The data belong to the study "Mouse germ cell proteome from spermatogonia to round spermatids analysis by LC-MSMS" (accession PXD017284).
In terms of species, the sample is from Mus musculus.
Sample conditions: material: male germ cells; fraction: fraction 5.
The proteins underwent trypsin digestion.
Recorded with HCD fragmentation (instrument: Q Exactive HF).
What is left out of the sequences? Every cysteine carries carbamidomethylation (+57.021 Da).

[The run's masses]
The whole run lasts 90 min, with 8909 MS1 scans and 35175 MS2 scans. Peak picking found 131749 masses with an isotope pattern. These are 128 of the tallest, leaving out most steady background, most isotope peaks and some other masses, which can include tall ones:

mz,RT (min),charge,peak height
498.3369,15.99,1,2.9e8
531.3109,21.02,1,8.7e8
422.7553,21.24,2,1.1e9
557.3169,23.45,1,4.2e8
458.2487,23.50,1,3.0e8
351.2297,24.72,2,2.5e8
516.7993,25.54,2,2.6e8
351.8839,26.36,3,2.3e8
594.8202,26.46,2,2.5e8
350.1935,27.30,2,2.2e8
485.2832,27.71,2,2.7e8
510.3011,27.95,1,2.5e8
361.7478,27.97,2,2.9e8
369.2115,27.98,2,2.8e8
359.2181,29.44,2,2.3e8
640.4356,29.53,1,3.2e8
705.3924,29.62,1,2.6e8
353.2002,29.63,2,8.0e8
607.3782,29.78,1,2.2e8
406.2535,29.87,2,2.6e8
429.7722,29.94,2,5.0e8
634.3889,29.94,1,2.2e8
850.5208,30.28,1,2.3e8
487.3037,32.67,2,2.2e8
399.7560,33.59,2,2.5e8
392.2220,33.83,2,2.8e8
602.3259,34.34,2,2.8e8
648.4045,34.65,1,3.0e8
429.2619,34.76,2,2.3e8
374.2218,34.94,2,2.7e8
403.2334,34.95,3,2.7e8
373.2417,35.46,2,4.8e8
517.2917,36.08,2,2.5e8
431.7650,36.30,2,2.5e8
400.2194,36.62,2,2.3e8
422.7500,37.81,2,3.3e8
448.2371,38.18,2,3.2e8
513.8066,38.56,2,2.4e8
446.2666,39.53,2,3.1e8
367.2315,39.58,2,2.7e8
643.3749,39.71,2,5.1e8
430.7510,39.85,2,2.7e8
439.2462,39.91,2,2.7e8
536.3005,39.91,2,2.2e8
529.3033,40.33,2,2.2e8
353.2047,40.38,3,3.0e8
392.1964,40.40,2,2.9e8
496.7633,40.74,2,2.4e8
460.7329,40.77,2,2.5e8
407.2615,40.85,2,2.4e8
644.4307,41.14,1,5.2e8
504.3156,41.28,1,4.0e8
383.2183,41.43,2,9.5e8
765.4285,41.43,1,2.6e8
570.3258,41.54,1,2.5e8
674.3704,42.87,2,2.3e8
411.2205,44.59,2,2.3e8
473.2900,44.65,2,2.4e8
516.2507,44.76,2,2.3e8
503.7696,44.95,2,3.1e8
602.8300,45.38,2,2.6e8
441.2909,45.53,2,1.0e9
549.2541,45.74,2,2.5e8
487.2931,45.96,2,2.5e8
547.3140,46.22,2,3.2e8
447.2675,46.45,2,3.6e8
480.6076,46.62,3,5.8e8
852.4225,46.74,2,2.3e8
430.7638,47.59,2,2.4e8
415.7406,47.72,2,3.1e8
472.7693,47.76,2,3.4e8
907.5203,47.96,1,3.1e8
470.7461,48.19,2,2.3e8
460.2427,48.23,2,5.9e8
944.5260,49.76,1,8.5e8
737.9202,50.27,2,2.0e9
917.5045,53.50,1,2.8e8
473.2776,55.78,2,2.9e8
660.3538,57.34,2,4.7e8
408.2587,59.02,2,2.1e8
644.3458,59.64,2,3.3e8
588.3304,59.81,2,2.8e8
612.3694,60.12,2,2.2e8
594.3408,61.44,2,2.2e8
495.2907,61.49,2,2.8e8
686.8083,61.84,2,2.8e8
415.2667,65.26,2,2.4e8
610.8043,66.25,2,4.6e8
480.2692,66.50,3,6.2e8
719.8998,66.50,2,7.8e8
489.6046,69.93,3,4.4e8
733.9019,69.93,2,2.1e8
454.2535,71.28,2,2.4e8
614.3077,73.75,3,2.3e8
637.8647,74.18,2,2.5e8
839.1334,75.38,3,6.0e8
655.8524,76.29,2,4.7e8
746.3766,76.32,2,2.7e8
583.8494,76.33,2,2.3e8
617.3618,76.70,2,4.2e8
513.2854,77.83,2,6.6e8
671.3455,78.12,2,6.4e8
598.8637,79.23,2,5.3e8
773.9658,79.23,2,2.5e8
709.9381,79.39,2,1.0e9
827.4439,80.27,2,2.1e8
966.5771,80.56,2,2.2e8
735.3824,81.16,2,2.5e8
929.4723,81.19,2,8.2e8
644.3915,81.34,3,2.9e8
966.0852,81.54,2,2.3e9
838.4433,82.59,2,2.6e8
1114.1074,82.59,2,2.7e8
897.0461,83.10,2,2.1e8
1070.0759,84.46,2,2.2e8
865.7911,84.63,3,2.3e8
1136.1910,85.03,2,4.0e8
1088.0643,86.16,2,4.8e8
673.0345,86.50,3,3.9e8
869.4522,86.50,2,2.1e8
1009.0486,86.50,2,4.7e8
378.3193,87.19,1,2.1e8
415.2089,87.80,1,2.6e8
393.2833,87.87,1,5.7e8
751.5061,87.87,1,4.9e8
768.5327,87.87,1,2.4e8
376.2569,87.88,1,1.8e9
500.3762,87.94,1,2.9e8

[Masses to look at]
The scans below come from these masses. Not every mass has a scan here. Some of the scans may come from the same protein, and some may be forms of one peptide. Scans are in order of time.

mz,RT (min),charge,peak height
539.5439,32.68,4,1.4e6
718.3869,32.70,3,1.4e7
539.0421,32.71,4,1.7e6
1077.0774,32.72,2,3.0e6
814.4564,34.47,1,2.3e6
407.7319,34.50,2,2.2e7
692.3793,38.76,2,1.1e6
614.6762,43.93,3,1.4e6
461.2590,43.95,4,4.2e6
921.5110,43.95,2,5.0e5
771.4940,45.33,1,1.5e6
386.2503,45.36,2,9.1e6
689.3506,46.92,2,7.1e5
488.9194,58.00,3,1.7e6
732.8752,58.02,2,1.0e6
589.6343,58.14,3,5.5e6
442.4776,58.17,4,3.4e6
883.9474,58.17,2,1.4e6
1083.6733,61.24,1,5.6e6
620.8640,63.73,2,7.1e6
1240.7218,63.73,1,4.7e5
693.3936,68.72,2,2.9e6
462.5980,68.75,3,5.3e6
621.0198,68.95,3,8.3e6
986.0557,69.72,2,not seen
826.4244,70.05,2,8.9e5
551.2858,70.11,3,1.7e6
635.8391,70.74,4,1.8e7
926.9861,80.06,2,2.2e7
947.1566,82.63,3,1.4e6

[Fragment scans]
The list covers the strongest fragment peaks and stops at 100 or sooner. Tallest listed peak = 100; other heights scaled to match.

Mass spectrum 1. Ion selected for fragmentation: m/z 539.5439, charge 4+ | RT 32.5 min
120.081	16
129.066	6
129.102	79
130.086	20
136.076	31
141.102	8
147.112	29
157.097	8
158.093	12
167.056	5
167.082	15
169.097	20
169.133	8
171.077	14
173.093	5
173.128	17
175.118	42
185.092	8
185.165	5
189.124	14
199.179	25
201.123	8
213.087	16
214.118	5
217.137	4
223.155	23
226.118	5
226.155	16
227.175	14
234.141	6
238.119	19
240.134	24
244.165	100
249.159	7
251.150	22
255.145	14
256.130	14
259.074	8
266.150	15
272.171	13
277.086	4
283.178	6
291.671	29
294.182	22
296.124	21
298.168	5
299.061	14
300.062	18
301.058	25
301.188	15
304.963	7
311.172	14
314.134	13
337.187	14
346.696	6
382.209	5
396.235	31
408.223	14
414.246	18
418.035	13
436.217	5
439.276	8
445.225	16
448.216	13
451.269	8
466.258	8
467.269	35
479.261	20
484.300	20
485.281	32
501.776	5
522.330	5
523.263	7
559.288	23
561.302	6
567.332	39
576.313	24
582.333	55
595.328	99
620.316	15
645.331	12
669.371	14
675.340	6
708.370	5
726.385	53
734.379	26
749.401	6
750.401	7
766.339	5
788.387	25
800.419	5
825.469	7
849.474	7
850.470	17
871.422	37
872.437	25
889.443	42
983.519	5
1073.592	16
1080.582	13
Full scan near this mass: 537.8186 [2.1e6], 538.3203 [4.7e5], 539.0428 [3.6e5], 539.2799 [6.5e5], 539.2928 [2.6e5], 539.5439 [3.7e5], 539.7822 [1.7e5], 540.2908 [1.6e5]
Identified fragments: y1 = 175.118, y2 = 272.171, y4 = 414.246, y5 = 485.281, y6 = 582.333, y6++ = 291.671, y7 = 669.371, y8 = 726.385, y9 = 825.469, y11 = 983.519, y12 = 1080.582, y13++ = 576.313, b4 = 396.235, b5 = 467.269, b5++ = 234.141, b6 = 595.328, b6++ = 298.168, b7++ = 346.696, b10++ = 466.258, b11++ = 501.776, b12 = 1073.592, y1-NH3 = 158.093, y2-NH3 = 255.145, y8-H2O = 708.370, b17-NH3++ = 734.379, a5 = 439.276, a6 = 567.332, internal-AAA = 214.118, internal-APS-H2O = 238.119, internal-APA = 240.134, internal-APS = 256.130, internal-PPA = 266.150, internal-APAA = 311.172, internal-PPAA = 337.187, internal-PAAAA = 382.209, internal-PPAAA = 408.223, internal-PPAAAA = 479.261
First choice: RAPAAQPPAAAAPSAVGSPAAAPR via the M+2 peak 0.99

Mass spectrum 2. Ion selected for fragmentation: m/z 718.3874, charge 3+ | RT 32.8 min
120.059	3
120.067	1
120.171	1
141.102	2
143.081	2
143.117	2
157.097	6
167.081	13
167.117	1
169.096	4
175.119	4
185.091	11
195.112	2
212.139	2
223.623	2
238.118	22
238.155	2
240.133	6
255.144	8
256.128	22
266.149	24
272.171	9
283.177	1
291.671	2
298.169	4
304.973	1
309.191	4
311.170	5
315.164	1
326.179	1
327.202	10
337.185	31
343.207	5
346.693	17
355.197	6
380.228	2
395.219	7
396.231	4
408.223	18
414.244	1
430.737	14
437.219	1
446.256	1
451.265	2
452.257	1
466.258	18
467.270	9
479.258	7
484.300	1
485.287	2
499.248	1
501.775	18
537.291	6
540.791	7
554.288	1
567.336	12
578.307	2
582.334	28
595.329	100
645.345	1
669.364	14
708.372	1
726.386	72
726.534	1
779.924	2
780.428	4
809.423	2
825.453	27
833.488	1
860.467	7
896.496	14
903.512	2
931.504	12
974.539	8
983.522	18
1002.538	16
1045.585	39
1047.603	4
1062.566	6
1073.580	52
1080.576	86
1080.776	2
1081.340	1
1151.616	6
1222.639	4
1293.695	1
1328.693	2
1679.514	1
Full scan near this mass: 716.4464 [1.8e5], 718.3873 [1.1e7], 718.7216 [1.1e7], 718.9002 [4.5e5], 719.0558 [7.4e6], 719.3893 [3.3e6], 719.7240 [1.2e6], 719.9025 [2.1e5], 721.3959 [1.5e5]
Identified fragments: y1 = 175.119, y2 = 272.171, y3 = 343.207, y4 = 414.244, y5 = 485.287, y6 = 582.334, y6++ = 291.671, y7 = 669.364, y8 = 726.386, y9 = 825.453, y10 = 896.496, y11 = 983.522, y12 = 1080.576, y12++ = 540.791, y13 = 1151.616, y14 = 1222.639, y15 = 1293.695, y18++ = 779.924, b4 = 396.231, b5 = 467.270, b6 = 595.329, b6++ = 298.169, b7++ = 346.693, b8++ = 395.219, b9 = 860.467, b9++ = 430.737, b10 = 931.504, b10++ = 466.258, b11 = 1002.538, b11++ = 501.775, b12 = 1073.580, b12++ = 537.291, b15 = 1328.693, y2-NH3 = 255.144, y3-NH3 = 326.179, y8-H2O = 708.372, y12-H2O = 1062.566, b6-NH3 = 578.307, a6 = 567.336, a10 = 903.512, a12 = 1045.585, internal-AP-CO = 141.102, internal-AA = 143.081, internal-VG = 157.097, internal-PS-H2O = 167.081, internal-PP-CO = 167.117, internal-AP = 169.096, internal-PS = 185.091, internal-PP = 195.112, internal-APS-H2O = 238.118, internal-APA = 240.133, internal-APS = 256.128, internal-PPA = 266.149, internal-APAA = 311.170, internal-SAVG = 315.164, internal-PPAA = 337.185, internal-PSAV = 355.197, internal-PPAAA = 408.223, internal-PPAAAA = 479.258, internal-PSAVGS = 499.248
First choice: RAPAAQPPAAAAPSAVGSPAAAPR 0.99

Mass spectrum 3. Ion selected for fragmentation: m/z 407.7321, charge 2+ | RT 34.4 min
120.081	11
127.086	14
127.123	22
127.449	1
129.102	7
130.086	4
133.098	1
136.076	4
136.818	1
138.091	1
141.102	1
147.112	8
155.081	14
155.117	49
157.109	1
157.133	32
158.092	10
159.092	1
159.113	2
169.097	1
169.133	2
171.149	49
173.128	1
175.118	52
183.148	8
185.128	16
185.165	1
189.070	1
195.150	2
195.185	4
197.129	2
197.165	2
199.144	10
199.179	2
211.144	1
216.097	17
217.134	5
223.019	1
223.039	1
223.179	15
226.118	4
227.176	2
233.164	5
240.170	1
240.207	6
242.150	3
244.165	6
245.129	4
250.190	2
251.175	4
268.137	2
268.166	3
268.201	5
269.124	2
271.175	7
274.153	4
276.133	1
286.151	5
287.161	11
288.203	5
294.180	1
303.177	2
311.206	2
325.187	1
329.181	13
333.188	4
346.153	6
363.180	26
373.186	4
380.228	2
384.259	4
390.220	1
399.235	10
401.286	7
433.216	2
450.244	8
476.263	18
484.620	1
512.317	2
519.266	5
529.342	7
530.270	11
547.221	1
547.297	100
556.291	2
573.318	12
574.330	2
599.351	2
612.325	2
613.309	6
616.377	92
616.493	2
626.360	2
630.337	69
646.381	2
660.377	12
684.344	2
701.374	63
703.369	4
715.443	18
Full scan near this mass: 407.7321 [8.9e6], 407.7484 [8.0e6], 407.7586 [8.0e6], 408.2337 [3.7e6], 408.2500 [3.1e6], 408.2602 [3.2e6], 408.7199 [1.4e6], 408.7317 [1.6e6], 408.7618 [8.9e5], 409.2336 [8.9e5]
Identified fragments: y1 = 175.118, y3 = 363.180, y4 = 476.263, y5 = 573.318, y5++ = 287.161, y6 = 630.337, y7 = 701.374, b2 = 185.128, b3 = 242.150, y1-H2O = 157.109, y1-NH3 = 158.092, y3-NH3 = 346.153, y5-NH3 = 556.291, y6-NH3 = 613.309, y7-NH3 = 684.344, a2 = 157.133, internal-AGP = 226.118, internal-GPI = 268.166, internal-GPIG = 325.187
First choice: IAGPIGMR 0.99

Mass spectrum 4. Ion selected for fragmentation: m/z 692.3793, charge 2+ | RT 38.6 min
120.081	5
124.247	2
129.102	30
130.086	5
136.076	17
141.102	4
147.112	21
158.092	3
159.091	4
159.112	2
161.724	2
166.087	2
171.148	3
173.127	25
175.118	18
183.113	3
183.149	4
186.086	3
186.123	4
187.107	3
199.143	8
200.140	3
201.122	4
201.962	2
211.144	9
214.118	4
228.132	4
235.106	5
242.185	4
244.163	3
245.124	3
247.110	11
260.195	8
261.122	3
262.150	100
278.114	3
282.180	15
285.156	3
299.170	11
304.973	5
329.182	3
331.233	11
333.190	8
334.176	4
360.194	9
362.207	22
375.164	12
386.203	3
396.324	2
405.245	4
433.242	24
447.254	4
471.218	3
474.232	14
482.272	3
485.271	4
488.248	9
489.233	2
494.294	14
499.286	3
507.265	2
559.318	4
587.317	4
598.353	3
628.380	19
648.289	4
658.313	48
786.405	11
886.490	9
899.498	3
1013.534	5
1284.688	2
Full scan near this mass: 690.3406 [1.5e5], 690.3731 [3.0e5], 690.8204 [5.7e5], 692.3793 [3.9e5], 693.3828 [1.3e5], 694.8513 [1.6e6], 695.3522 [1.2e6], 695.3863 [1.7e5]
Identified fragments: y1 = 175.118, y2 = 262.150, y4 = 474.232, y6 = 658.313, y7 = 786.405, y8 = 899.498, y9 = 1013.534, y9++ = 507.265, y12 = 1284.688, b2 = 187.107, b5 = 485.271, b6 = 598.353, y1-NH3 = 158.092, y2-NH3 = 245.124, b3-H2O = 282.180, b9-NH3++ = 447.254, a2 = 159.112, internal-LAN = 299.170, internal-SLAN = 386.203
First choice: VSLANLKPSPN(deam)SR 0.99

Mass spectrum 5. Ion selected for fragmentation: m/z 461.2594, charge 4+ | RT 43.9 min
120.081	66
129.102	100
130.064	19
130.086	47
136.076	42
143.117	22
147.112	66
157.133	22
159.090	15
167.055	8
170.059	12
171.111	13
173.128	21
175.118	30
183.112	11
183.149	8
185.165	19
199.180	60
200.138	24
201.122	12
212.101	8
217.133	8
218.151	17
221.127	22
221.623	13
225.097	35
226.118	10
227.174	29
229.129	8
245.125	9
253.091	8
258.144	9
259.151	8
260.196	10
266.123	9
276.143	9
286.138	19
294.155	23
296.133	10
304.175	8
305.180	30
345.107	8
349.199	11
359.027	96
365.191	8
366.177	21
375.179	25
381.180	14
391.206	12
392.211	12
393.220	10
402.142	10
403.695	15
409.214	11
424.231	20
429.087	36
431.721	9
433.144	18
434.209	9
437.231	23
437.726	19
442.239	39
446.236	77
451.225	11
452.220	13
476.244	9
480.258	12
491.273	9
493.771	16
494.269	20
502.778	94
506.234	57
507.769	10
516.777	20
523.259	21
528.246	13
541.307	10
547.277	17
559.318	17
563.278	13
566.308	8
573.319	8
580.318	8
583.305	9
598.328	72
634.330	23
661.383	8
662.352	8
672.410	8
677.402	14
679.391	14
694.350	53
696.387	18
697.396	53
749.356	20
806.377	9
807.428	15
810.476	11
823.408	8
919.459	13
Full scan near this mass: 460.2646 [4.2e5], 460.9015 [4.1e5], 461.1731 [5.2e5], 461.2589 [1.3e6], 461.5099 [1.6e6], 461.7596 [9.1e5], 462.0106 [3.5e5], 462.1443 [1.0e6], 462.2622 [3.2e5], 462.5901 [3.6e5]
Identified fragments: y1 = 147.112, y2 = 218.151, y3 = 305.180, y4 = 442.239, y4++ = 221.623, y5 = 541.307, y6 = 598.328, y7 = 697.396, y7++ = 349.199, y8 = 810.476, b2 = 304.175, b3 = 391.206, b4 = 506.234, b5 = 634.330, b6 = 749.356, b6++ = 375.179, b7 = 806.377, b7++ = 403.695, b8 = 919.459, b9++ = 516.777, b10++ = 573.319, y1-H2O = 129.102, y1-NH3 = 130.086, y2-H2O = 200.138, y2-NH3 = 201.122, y4-H2O = 424.231, y6-H2O = 580.318, y7-H2O = 679.391, b6-H2O++ = 366.177, b8-H2O++ = 451.225, b9-H2O++ = 507.769, internal-DGL = 286.138, internal-GVH = 294.155, internal-HSA = 296.133, imm F = 120.081
First choice: RFSDKDGLLIVGVHSAK 0.99

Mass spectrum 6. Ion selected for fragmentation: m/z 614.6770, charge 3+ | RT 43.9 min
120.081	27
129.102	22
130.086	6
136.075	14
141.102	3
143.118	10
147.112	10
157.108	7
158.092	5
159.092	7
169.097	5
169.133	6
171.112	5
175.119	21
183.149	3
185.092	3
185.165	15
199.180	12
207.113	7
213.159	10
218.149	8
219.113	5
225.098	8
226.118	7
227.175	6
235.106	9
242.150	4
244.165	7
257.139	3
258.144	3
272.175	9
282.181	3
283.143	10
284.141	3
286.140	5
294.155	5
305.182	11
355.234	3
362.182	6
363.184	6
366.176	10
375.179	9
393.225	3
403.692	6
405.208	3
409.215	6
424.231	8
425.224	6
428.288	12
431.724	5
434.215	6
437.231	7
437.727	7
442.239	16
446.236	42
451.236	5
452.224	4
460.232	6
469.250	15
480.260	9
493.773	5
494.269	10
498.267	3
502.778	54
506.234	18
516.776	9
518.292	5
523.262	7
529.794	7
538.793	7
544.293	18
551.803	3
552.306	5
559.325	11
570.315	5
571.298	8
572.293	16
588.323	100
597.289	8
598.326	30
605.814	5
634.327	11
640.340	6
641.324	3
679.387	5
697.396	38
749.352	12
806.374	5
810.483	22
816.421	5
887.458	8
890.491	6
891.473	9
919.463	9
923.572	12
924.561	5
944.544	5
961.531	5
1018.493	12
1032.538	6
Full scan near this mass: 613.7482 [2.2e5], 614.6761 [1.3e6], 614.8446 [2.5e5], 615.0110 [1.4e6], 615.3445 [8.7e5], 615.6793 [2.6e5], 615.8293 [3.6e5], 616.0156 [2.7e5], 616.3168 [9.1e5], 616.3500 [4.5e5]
Same neutral mass as scan 5, in a different charge state and at about the same time. The peaks in common include that scan's b9++, y1, y2, y3, y4, y6, y7 and y8.
Identified fragments: y1 = 147.112, y2 = 218.149, y3 = 305.182, y4 = 442.239, y6 = 598.326, y7 = 697.396, y8 = 810.483, y9 = 923.572, b4 = 506.234, b5 = 634.327, b6 = 749.352, b6++ = 375.179, b7 = 806.374, b7++ = 403.692, b8 = 919.463, b8++ = 460.232, b9 = 1032.538, b9++ = 516.776, y1-H2O = 129.102, y1-NH3 = 130.086, y4-H2O = 424.231, y7-H2O = 679.387, b6-H2O++ = 366.176, internal-DGL = 286.140, internal-GVH = 294.155, internal-VGVH = 393.225, imm F = 120.081
First choice: RFSDKDGLLIVGVHSAK 0.99

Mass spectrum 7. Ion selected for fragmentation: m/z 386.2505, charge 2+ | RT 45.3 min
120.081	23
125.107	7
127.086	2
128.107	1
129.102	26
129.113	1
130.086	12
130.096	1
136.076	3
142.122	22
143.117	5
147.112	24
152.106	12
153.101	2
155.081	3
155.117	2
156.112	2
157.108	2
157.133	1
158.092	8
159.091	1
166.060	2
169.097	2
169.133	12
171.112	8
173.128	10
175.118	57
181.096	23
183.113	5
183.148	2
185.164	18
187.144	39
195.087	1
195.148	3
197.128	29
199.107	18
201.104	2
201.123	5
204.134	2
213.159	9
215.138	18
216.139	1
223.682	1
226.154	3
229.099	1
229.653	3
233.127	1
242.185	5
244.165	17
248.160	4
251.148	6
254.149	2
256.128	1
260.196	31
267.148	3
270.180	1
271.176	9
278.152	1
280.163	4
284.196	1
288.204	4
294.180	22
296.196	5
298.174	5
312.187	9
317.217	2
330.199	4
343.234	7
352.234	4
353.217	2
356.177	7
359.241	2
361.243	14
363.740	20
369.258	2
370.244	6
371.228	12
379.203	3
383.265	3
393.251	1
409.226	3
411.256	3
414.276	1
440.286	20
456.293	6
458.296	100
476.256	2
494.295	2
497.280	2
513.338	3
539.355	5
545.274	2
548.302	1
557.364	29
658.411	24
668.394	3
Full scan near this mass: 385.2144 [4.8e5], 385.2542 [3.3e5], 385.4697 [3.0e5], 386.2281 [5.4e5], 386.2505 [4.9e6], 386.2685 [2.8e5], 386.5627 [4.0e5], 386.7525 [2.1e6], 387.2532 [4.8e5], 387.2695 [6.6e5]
Identified fragments: y1 = 147.112, y2 = 260.196, y3 = 361.243, y4 = 458.296, y4++ = 229.653, y5 = 557.364, y6 = 658.411, b2 = 215.138, b4 = 411.256, y1-H2O = 129.102, y1-NH3 = 130.086, y2-H2O = 242.185, y3-H2O = 343.234, y4-H2O = 440.286, y5-H2O = 539.355, y5-H2O++ = 270.180, b2-H2O = 197.128, b3-H2O = 296.196, b4-H2O = 393.251, b5-H2O = 494.295, a2 = 187.144, a4 = 383.265, internal-PT-CO = 171.112, internal-TV-CO = 173.128, internal-PT-H2O = 181.096, internal-TV-H2O = 183.113, internal-PT = 199.107, internal-TV = 201.123, internal-TVP-H2O = 280.163, internal-TVP = 298.174
First choice: LTVPTLK 0.98

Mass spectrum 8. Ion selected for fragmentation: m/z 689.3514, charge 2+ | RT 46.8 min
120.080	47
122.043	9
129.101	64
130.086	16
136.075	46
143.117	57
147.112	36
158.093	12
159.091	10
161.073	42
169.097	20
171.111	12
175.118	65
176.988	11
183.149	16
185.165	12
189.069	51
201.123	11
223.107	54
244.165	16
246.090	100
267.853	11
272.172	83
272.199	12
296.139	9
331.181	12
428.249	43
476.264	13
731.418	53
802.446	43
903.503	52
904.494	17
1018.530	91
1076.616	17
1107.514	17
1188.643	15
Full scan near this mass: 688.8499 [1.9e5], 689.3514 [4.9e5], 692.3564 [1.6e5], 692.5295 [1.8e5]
Identified fragments: y1 = 147.112, y4 = 428.249, y6 = 731.418, y8 = 903.503, y9 = 1018.530, y11 = 1188.643, b2 = 189.069, b3 = 246.090, y1-H2O = 129.101, y1-NH3 = 130.086, a2 = 161.073, internal-GL-CO = 143.117, internal-GL = 171.111, internal-TAFR = 476.264, imm F = 120.080
First choice: GMGLDTAFRPPSK via the M+1 peak 0.99

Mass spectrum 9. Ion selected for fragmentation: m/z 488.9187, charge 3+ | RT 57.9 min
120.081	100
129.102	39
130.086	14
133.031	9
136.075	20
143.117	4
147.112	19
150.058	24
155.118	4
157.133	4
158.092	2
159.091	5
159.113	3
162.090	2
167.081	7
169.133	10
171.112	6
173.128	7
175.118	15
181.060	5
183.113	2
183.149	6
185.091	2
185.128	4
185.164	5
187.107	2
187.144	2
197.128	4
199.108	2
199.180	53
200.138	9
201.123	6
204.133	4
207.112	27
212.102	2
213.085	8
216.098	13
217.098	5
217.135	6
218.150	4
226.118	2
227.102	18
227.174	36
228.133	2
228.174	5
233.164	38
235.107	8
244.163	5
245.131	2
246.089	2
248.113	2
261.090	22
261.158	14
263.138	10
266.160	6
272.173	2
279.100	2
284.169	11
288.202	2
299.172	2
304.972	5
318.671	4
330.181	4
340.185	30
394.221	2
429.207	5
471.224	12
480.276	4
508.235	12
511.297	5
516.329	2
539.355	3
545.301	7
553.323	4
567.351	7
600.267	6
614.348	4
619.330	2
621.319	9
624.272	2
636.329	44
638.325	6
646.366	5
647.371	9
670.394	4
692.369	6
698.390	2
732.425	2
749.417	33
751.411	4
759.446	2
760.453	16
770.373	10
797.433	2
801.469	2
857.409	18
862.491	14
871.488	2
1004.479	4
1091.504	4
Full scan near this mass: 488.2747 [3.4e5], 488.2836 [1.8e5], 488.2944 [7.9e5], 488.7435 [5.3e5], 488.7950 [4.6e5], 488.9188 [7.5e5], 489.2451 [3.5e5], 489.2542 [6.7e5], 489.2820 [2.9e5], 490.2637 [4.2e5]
Identified fragments: y1 = 147.112, y2 = 284.169, y4 = 511.297, y7 = 770.373, y8 = 857.409, y8++ = 429.207, y9 = 1004.479, y10 = 1091.504, b2 = 261.158, y1-H2O = 129.102, y1-NH3 = 130.086, y2-H2O = 266.160, a2 = 233.164, imm F = 120.081
First choice: LFLSFSGSDVQHK 0.99

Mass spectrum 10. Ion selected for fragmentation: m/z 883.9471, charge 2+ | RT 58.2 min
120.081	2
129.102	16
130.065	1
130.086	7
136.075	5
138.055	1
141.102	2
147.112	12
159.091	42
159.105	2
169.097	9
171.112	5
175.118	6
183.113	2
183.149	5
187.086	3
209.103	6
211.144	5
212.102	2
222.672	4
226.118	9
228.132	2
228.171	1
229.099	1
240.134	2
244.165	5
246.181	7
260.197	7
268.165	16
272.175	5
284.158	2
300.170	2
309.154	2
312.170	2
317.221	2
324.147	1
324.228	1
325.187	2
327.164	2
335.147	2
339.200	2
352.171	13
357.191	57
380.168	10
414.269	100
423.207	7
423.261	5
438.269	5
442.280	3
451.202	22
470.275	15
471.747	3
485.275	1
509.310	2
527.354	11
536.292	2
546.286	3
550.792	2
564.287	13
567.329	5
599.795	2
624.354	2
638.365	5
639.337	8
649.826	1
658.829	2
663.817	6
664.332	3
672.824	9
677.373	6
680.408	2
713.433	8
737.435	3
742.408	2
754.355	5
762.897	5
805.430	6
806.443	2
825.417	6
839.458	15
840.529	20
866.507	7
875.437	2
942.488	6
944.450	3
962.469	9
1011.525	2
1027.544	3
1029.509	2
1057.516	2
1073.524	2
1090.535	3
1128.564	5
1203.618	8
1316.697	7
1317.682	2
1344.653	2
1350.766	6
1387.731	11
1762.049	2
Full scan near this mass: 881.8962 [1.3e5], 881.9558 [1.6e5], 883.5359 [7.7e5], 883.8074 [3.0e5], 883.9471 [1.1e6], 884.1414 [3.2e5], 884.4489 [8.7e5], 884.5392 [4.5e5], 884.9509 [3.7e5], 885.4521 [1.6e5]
Identified fragments: y1 = 147.112, y2 = 260.197, y3 = 423.261, y5 = 639.337, y6 = 825.417, y7 = 962.469, y8 = 1090.535, y9 = 1203.618, y10 = 1316.697, y11 = 1387.731, y12++ = 762.897, b4 = 380.168, b5 = 451.202, b6 = 564.287, b7 = 677.373, b8 = 805.430, b9 = 942.488, b9++ = 471.747, b10 = 1128.564, b12 = 1344.653, b12++ = 672.824, b13++ = 754.355, y1-H2O = 129.102, y1-NH3 = 130.086, y7-H2O = 944.450, b6-H2O = 546.286, b11-NH3++ = 599.795, b12-H2O++ = 663.817, a4 = 352.171, a5 = 423.207, a6 = 536.292, parent-NH3++ = 875.437, imm Y = 136.075, imm W = 159.091
First choice: GGQHALLQHWSEYIK 0.99

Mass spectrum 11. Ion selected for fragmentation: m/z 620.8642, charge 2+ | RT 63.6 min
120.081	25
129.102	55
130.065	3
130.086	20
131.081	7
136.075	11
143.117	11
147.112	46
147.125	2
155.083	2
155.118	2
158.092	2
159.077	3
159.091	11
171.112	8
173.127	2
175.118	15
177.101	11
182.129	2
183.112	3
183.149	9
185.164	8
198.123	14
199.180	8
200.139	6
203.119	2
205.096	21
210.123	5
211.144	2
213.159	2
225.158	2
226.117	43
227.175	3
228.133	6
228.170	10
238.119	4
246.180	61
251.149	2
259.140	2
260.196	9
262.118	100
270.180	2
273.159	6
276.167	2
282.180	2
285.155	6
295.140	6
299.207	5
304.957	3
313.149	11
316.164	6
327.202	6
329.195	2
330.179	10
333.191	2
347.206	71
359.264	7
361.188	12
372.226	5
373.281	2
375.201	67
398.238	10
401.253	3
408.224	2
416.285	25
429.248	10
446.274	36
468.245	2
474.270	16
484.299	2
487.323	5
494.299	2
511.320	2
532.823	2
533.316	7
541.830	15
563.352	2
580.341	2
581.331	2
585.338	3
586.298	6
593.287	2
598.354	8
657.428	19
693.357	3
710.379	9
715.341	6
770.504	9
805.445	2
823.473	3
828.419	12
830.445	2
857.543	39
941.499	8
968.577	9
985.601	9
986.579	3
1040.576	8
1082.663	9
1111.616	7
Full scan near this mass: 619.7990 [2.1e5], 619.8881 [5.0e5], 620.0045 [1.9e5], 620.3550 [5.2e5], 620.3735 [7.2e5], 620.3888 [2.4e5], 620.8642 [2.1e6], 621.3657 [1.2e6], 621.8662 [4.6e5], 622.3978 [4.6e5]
Identified fragments: y1 = 147.112, y2 = 260.196, y3 = 373.281, y4 = 487.323, y6 = 657.428, y7 = 770.504, y8 = 857.543, y9 = 985.601, y10 = 1082.663, y10++ = 541.830, b2 = 159.077, y1-H2O = 129.102, y1-NH3 = 130.086, y9-NH3 = 968.577, y9-H2O++ = 484.299, y10-H2O++ = 532.823, y10-NH3++ = 533.316, b3-H2O = 238.119, a2 = 131.081, a3 = 228.133
First choice: GTPQSLGLNLIK 0.99

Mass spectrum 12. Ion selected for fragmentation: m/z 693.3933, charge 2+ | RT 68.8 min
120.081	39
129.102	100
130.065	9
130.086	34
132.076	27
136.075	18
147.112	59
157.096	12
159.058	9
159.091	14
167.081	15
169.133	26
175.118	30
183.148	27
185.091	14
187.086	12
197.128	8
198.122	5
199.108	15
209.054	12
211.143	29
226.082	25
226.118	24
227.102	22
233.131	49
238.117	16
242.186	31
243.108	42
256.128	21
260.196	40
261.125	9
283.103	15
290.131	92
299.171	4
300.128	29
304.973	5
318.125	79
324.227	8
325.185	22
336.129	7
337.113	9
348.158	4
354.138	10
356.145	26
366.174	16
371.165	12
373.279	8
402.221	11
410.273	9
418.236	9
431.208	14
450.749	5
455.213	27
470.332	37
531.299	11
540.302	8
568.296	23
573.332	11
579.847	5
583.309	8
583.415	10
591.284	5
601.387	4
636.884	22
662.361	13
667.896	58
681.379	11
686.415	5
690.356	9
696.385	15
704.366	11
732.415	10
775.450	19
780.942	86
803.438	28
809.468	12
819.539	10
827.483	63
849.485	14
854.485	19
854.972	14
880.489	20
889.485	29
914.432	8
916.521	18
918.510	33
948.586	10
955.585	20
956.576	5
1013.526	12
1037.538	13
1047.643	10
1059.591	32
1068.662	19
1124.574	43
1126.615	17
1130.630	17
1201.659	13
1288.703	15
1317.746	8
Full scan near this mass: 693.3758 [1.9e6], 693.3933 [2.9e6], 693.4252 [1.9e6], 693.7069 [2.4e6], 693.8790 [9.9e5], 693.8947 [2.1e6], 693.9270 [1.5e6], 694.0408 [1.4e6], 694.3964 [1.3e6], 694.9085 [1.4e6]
Identified fragments: y1 = 147.112, y2 = 260.196, y3 = 373.279, y5 = 601.387, y7 = 827.483, y8 = 955.585, y9 = 1068.662, b2 = 318.125, b3 = 431.208, b7 = 914.432, y1-H2O = 129.102, y1-NH3 = 130.086, y2-H2O = 242.186, y7-H2O = 809.468, a2 = 290.131, internal-PEE = 356.145, internal-PEEV = 455.213, internal-PEEVL = 568.296, internal-PEEVLL = 681.379, imm W = 159.091
First choice: MWLKPEEVLLK 0.99
Probably co-isolated: LPQVEHVLPLLK/2 at m/z 693.43, with b2 = 211.143, y4 = 470.332, y5 = 583.415, b6 = 704.366, b7 = 803.438, y7 = 819.539, b8 = 916.521, y8 = 948.586

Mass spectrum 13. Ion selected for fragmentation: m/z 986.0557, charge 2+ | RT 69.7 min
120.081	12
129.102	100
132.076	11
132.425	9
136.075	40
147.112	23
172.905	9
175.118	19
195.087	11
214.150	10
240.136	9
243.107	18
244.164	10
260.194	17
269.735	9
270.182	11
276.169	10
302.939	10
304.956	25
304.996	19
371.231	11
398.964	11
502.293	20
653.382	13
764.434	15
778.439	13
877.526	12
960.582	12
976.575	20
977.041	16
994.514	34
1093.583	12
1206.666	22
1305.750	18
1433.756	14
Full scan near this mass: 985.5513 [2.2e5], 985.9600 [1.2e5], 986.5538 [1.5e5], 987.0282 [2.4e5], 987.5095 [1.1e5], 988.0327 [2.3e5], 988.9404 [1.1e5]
Identified fragments: y1 = 147.112, y2 = 260.194, y4 = 502.293, y6 = 778.439, y8 = 994.514, y9 = 1093.583, y10 = 1206.666, b7 = 764.434, b8 = 877.526, b9 = 976.575, b12 = 1305.750, b12++ = 653.382, y1-H2O = 129.102, y3-NH3 = 371.231, parent-NH3++ = 977.041, internal-GH = 195.087, internal-NQ = 243.107, imm Y = 136.075
First choice: KTLGHNLLVSELYNQLK via the M+1 peak 0.99

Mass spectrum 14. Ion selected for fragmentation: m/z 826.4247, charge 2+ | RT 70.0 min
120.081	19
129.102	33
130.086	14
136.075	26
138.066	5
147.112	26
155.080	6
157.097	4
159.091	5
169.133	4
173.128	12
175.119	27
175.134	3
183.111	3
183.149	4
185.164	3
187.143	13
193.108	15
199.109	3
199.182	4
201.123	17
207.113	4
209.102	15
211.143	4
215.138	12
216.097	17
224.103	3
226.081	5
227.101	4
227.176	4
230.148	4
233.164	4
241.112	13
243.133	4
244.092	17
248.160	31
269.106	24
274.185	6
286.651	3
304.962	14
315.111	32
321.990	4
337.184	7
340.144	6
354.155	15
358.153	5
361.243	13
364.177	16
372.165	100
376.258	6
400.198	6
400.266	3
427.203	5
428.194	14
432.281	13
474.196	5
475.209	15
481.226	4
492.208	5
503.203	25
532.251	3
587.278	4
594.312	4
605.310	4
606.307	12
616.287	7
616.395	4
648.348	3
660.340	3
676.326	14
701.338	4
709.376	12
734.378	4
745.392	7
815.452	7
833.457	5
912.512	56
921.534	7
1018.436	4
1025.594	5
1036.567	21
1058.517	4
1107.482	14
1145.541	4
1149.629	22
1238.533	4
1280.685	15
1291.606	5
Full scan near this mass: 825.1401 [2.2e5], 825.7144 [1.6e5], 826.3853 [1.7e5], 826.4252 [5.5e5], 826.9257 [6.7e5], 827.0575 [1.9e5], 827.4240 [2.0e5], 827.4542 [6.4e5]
Identified fragments: y1 = 147.112, y2 = 248.160, y3 = 361.243, y4 = 432.281, y6 = 616.395, y9 = 921.534, y10 = 1036.567, y12 = 1280.685, y13++ = 709.376, b3 = 372.165, b4 = 503.203, b5 = 616.287, b10 = 1107.482, b12 = 1291.606, y1-H2O = 129.102, y1-NH3 = 130.086, y2-H2O = 230.148, b3-H2O = 354.155, b9-H2O = 1018.436, a2 = 207.113, a4 = 475.209, internal-LT-CO = 187.143, internal-AH = 209.102, internal-LT = 215.138, internal-HM-CO = 241.112, internal-HM = 269.106, internal-AHM = 340.144, imm F = 120.081, imm Y = 136.075
First choice: YAHMIN(deam)GFTALALTK 0.99

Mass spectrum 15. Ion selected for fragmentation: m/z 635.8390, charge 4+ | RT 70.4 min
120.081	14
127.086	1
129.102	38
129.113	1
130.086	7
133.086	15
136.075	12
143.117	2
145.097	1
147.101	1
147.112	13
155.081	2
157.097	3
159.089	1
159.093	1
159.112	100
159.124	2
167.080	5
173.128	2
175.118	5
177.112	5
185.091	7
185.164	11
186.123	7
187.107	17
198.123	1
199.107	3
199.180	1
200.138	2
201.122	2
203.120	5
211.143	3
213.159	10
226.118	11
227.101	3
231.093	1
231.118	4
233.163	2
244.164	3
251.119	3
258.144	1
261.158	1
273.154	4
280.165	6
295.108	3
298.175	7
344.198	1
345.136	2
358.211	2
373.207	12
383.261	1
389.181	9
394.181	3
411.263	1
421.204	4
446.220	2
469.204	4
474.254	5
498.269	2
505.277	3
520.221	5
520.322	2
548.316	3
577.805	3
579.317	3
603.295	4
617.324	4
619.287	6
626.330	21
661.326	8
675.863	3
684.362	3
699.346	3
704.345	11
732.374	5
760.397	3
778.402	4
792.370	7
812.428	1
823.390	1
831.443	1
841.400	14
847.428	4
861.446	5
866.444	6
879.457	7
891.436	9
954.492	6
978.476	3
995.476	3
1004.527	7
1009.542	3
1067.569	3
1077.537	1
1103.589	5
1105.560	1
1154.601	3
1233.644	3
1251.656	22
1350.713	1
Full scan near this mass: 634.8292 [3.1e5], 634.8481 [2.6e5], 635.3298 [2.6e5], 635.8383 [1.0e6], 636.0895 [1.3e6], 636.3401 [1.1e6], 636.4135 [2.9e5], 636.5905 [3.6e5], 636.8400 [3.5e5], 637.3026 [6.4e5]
Identified fragments: y1 = 175.118, y6 = 760.397, y7 = 847.428, b2 = 231.118, b3 = 344.198, b7 = 792.370, b8 = 891.436, b11 = 1233.644, b11++ = 617.324, b19-NH3++ = 995.476, a2 = 203.120, imm F = 120.081, imm R = 129.113
First choice: VMIGDEFVTKLSAVSLSNDTVRR via the M+3 peak 0.40

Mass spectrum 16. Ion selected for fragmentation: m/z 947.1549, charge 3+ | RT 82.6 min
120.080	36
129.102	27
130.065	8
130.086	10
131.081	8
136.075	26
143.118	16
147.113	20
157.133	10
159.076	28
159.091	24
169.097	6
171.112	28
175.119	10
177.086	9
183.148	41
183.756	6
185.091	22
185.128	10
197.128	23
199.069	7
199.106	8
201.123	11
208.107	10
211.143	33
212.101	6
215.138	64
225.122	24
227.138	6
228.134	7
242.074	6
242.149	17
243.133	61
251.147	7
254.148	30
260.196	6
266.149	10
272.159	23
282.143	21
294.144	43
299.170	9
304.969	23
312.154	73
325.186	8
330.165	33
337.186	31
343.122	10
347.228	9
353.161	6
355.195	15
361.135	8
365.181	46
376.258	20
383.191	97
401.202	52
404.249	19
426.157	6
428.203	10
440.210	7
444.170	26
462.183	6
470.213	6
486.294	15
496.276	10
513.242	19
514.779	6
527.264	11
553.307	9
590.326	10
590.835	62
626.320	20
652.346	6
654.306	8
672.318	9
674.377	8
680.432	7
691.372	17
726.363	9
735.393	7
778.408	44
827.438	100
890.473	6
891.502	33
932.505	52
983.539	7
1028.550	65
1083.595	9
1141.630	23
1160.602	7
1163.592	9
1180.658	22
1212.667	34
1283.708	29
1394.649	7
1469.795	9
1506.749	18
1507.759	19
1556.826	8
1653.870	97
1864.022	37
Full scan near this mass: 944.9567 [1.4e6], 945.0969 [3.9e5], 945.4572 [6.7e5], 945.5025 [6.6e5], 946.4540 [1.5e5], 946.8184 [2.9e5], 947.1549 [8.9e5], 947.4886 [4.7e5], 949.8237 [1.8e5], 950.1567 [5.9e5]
Identified fragments: y1 = 147.113, y2 = 260.196, y3 = 347.228, y4 = 404.249, y5 = 590.326, y6 = 691.372, y7 = 778.408, y8 = 891.502, y9 = 1028.550, y9++ = 514.779, y10 = 1141.630, y11 = 1212.667, y12 = 1283.708, y13 = 1469.795, y13++ = 735.393, y14 = 1556.826, y15 = 1653.870, y15++ = 827.438, y17 = 1864.022, y17++ = 932.505, b2 = 243.133, b3 = 330.165, b4 = 401.202, y1-H2O = 129.102, y1-NH3 = 130.086, y6-H2O++ = 337.186, b2-H2O = 225.122, b3-H2O = 312.154, b4-H2O = 383.191, b5-H2O = 496.276, a2 = 215.138, internal-SA-CO = 131.081, internal-LG-CO = 143.118, internal-AL-CO = 157.133, internal-SA = 159.076, internal-LG = 171.112, internal-PL-CO = 183.148, internal-PS = 185.091, internal-AL = 185.128, internal-TP = 199.106, internal-LS = 201.123, internal-PL = 211.143, internal-ALG = 242.149, internal-LSA-H2O = 254.148, internal-LSA = 272.159, internal-GSDT = 361.135, internal-PSWAA = 513.242, internal-PLPSWA = 652.346, imm W = 159.091
First choice: ELSALGSDTTPLPSWAALHLSTWGSLK via the M+1 peak 0.99

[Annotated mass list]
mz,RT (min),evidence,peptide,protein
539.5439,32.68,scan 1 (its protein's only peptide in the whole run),RAPAAQPPAAAAPSAVGSPAAAPR via the M+2 peak,Zbed5 (rests on one peptide)
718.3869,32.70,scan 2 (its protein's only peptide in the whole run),RAPAAQPPAAAAPSAVGSPAAAPR,Zbed5 (rests on one peptide)
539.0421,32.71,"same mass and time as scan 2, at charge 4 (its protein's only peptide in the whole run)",RAPAAQPPAAAAPSAVGSPAAAPR,Zbed5 (rests on one peptide)
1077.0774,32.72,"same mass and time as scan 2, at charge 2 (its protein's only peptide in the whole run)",RAPAAQPPAAAAPSAVGSPAAAPR,Zbed5 (rests on one peptide)
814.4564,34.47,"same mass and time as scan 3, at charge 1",IAGPIGMR,Piwil2
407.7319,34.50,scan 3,IAGPIGMR,Piwil2
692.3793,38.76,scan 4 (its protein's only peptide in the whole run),VSLANLKPSPN(deam)SR,Mrpl15 (rests on one peptide)
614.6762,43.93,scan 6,RFSDKDGLLIVGVHSAK,Nhlrc2
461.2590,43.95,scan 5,RFSDKDGLLIVGVHSAK,Nhlrc2
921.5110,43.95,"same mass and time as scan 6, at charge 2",RFSDKDGLLIVGVHSAK,Nhlrc2
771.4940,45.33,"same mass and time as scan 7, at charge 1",LTVPTLK,Xrcc6
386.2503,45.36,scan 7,LTVPTLK,Xrcc6
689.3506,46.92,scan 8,GMGLDTAFRPPSK via the M+1 peak,Piwil2
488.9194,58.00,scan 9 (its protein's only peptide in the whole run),LFLSFSGSDVQHK,Snx8 (rests on one peptide)
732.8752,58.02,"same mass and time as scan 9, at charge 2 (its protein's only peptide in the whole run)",LFLSFSGSDVQHK,Snx8 (rests on one peptide)
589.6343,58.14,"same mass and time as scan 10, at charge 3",GGQHALLQHWSEYIK,Cul4a
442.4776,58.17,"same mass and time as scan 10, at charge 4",GGQHALLQHWSEYIK,Cul4a
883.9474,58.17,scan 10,GGQHALLQHWSEYIK,Cul4a
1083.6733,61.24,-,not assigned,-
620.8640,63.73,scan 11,GTPQSLGLNLIK,Piwil2
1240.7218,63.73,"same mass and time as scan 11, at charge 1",GTPQSLGLNLIK,Piwil2
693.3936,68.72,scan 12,MWLKPEEVLLK,Tbc1d8b (or a close relative)
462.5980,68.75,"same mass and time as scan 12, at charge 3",MWLKPEEVLLK,Tbc1d8b (or a close relative)
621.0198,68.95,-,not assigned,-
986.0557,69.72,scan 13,KTLGHNLLVSELYNQLK via the M+1 peak,Cul4a
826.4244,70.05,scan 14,YAHMIN(deam)GFTALALTK,Adss2
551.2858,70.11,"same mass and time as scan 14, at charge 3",YAHMIN(deam)GFTALALTK,Adss2
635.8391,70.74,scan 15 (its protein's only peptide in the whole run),VMIGDEFVTKLSAVSLSNDTVRR via the M+3 peak (only a guess),"Zbed5, if the peptide is right (rests on one peptide)"
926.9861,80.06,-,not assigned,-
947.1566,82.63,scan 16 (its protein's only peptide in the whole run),ELSALGSDTTPLPSWAALHLSTWGSLK via the M+1 peak,Snx8 (rests on one peptide)

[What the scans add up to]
- Scans 3, 8 and 11: 3 peptides of Piwi-like protein 2 (Piwil2, Q8CDG1). These scans cover residues 75-87, 219-230 and 626-633 of its 971 residues.
- Scans 9 and 16: 2 peptides of Sorting nexin-8 (Snx8, Q8CFD4). These scans cover residues 168-180 and 254-280 of its 459 residues.
- Scans 10 and 13: 2 peptides of Cullin-4A (Cul4a, Q3TCH7). These scans cover residues 331-345 and 708-724 of its 759 residues.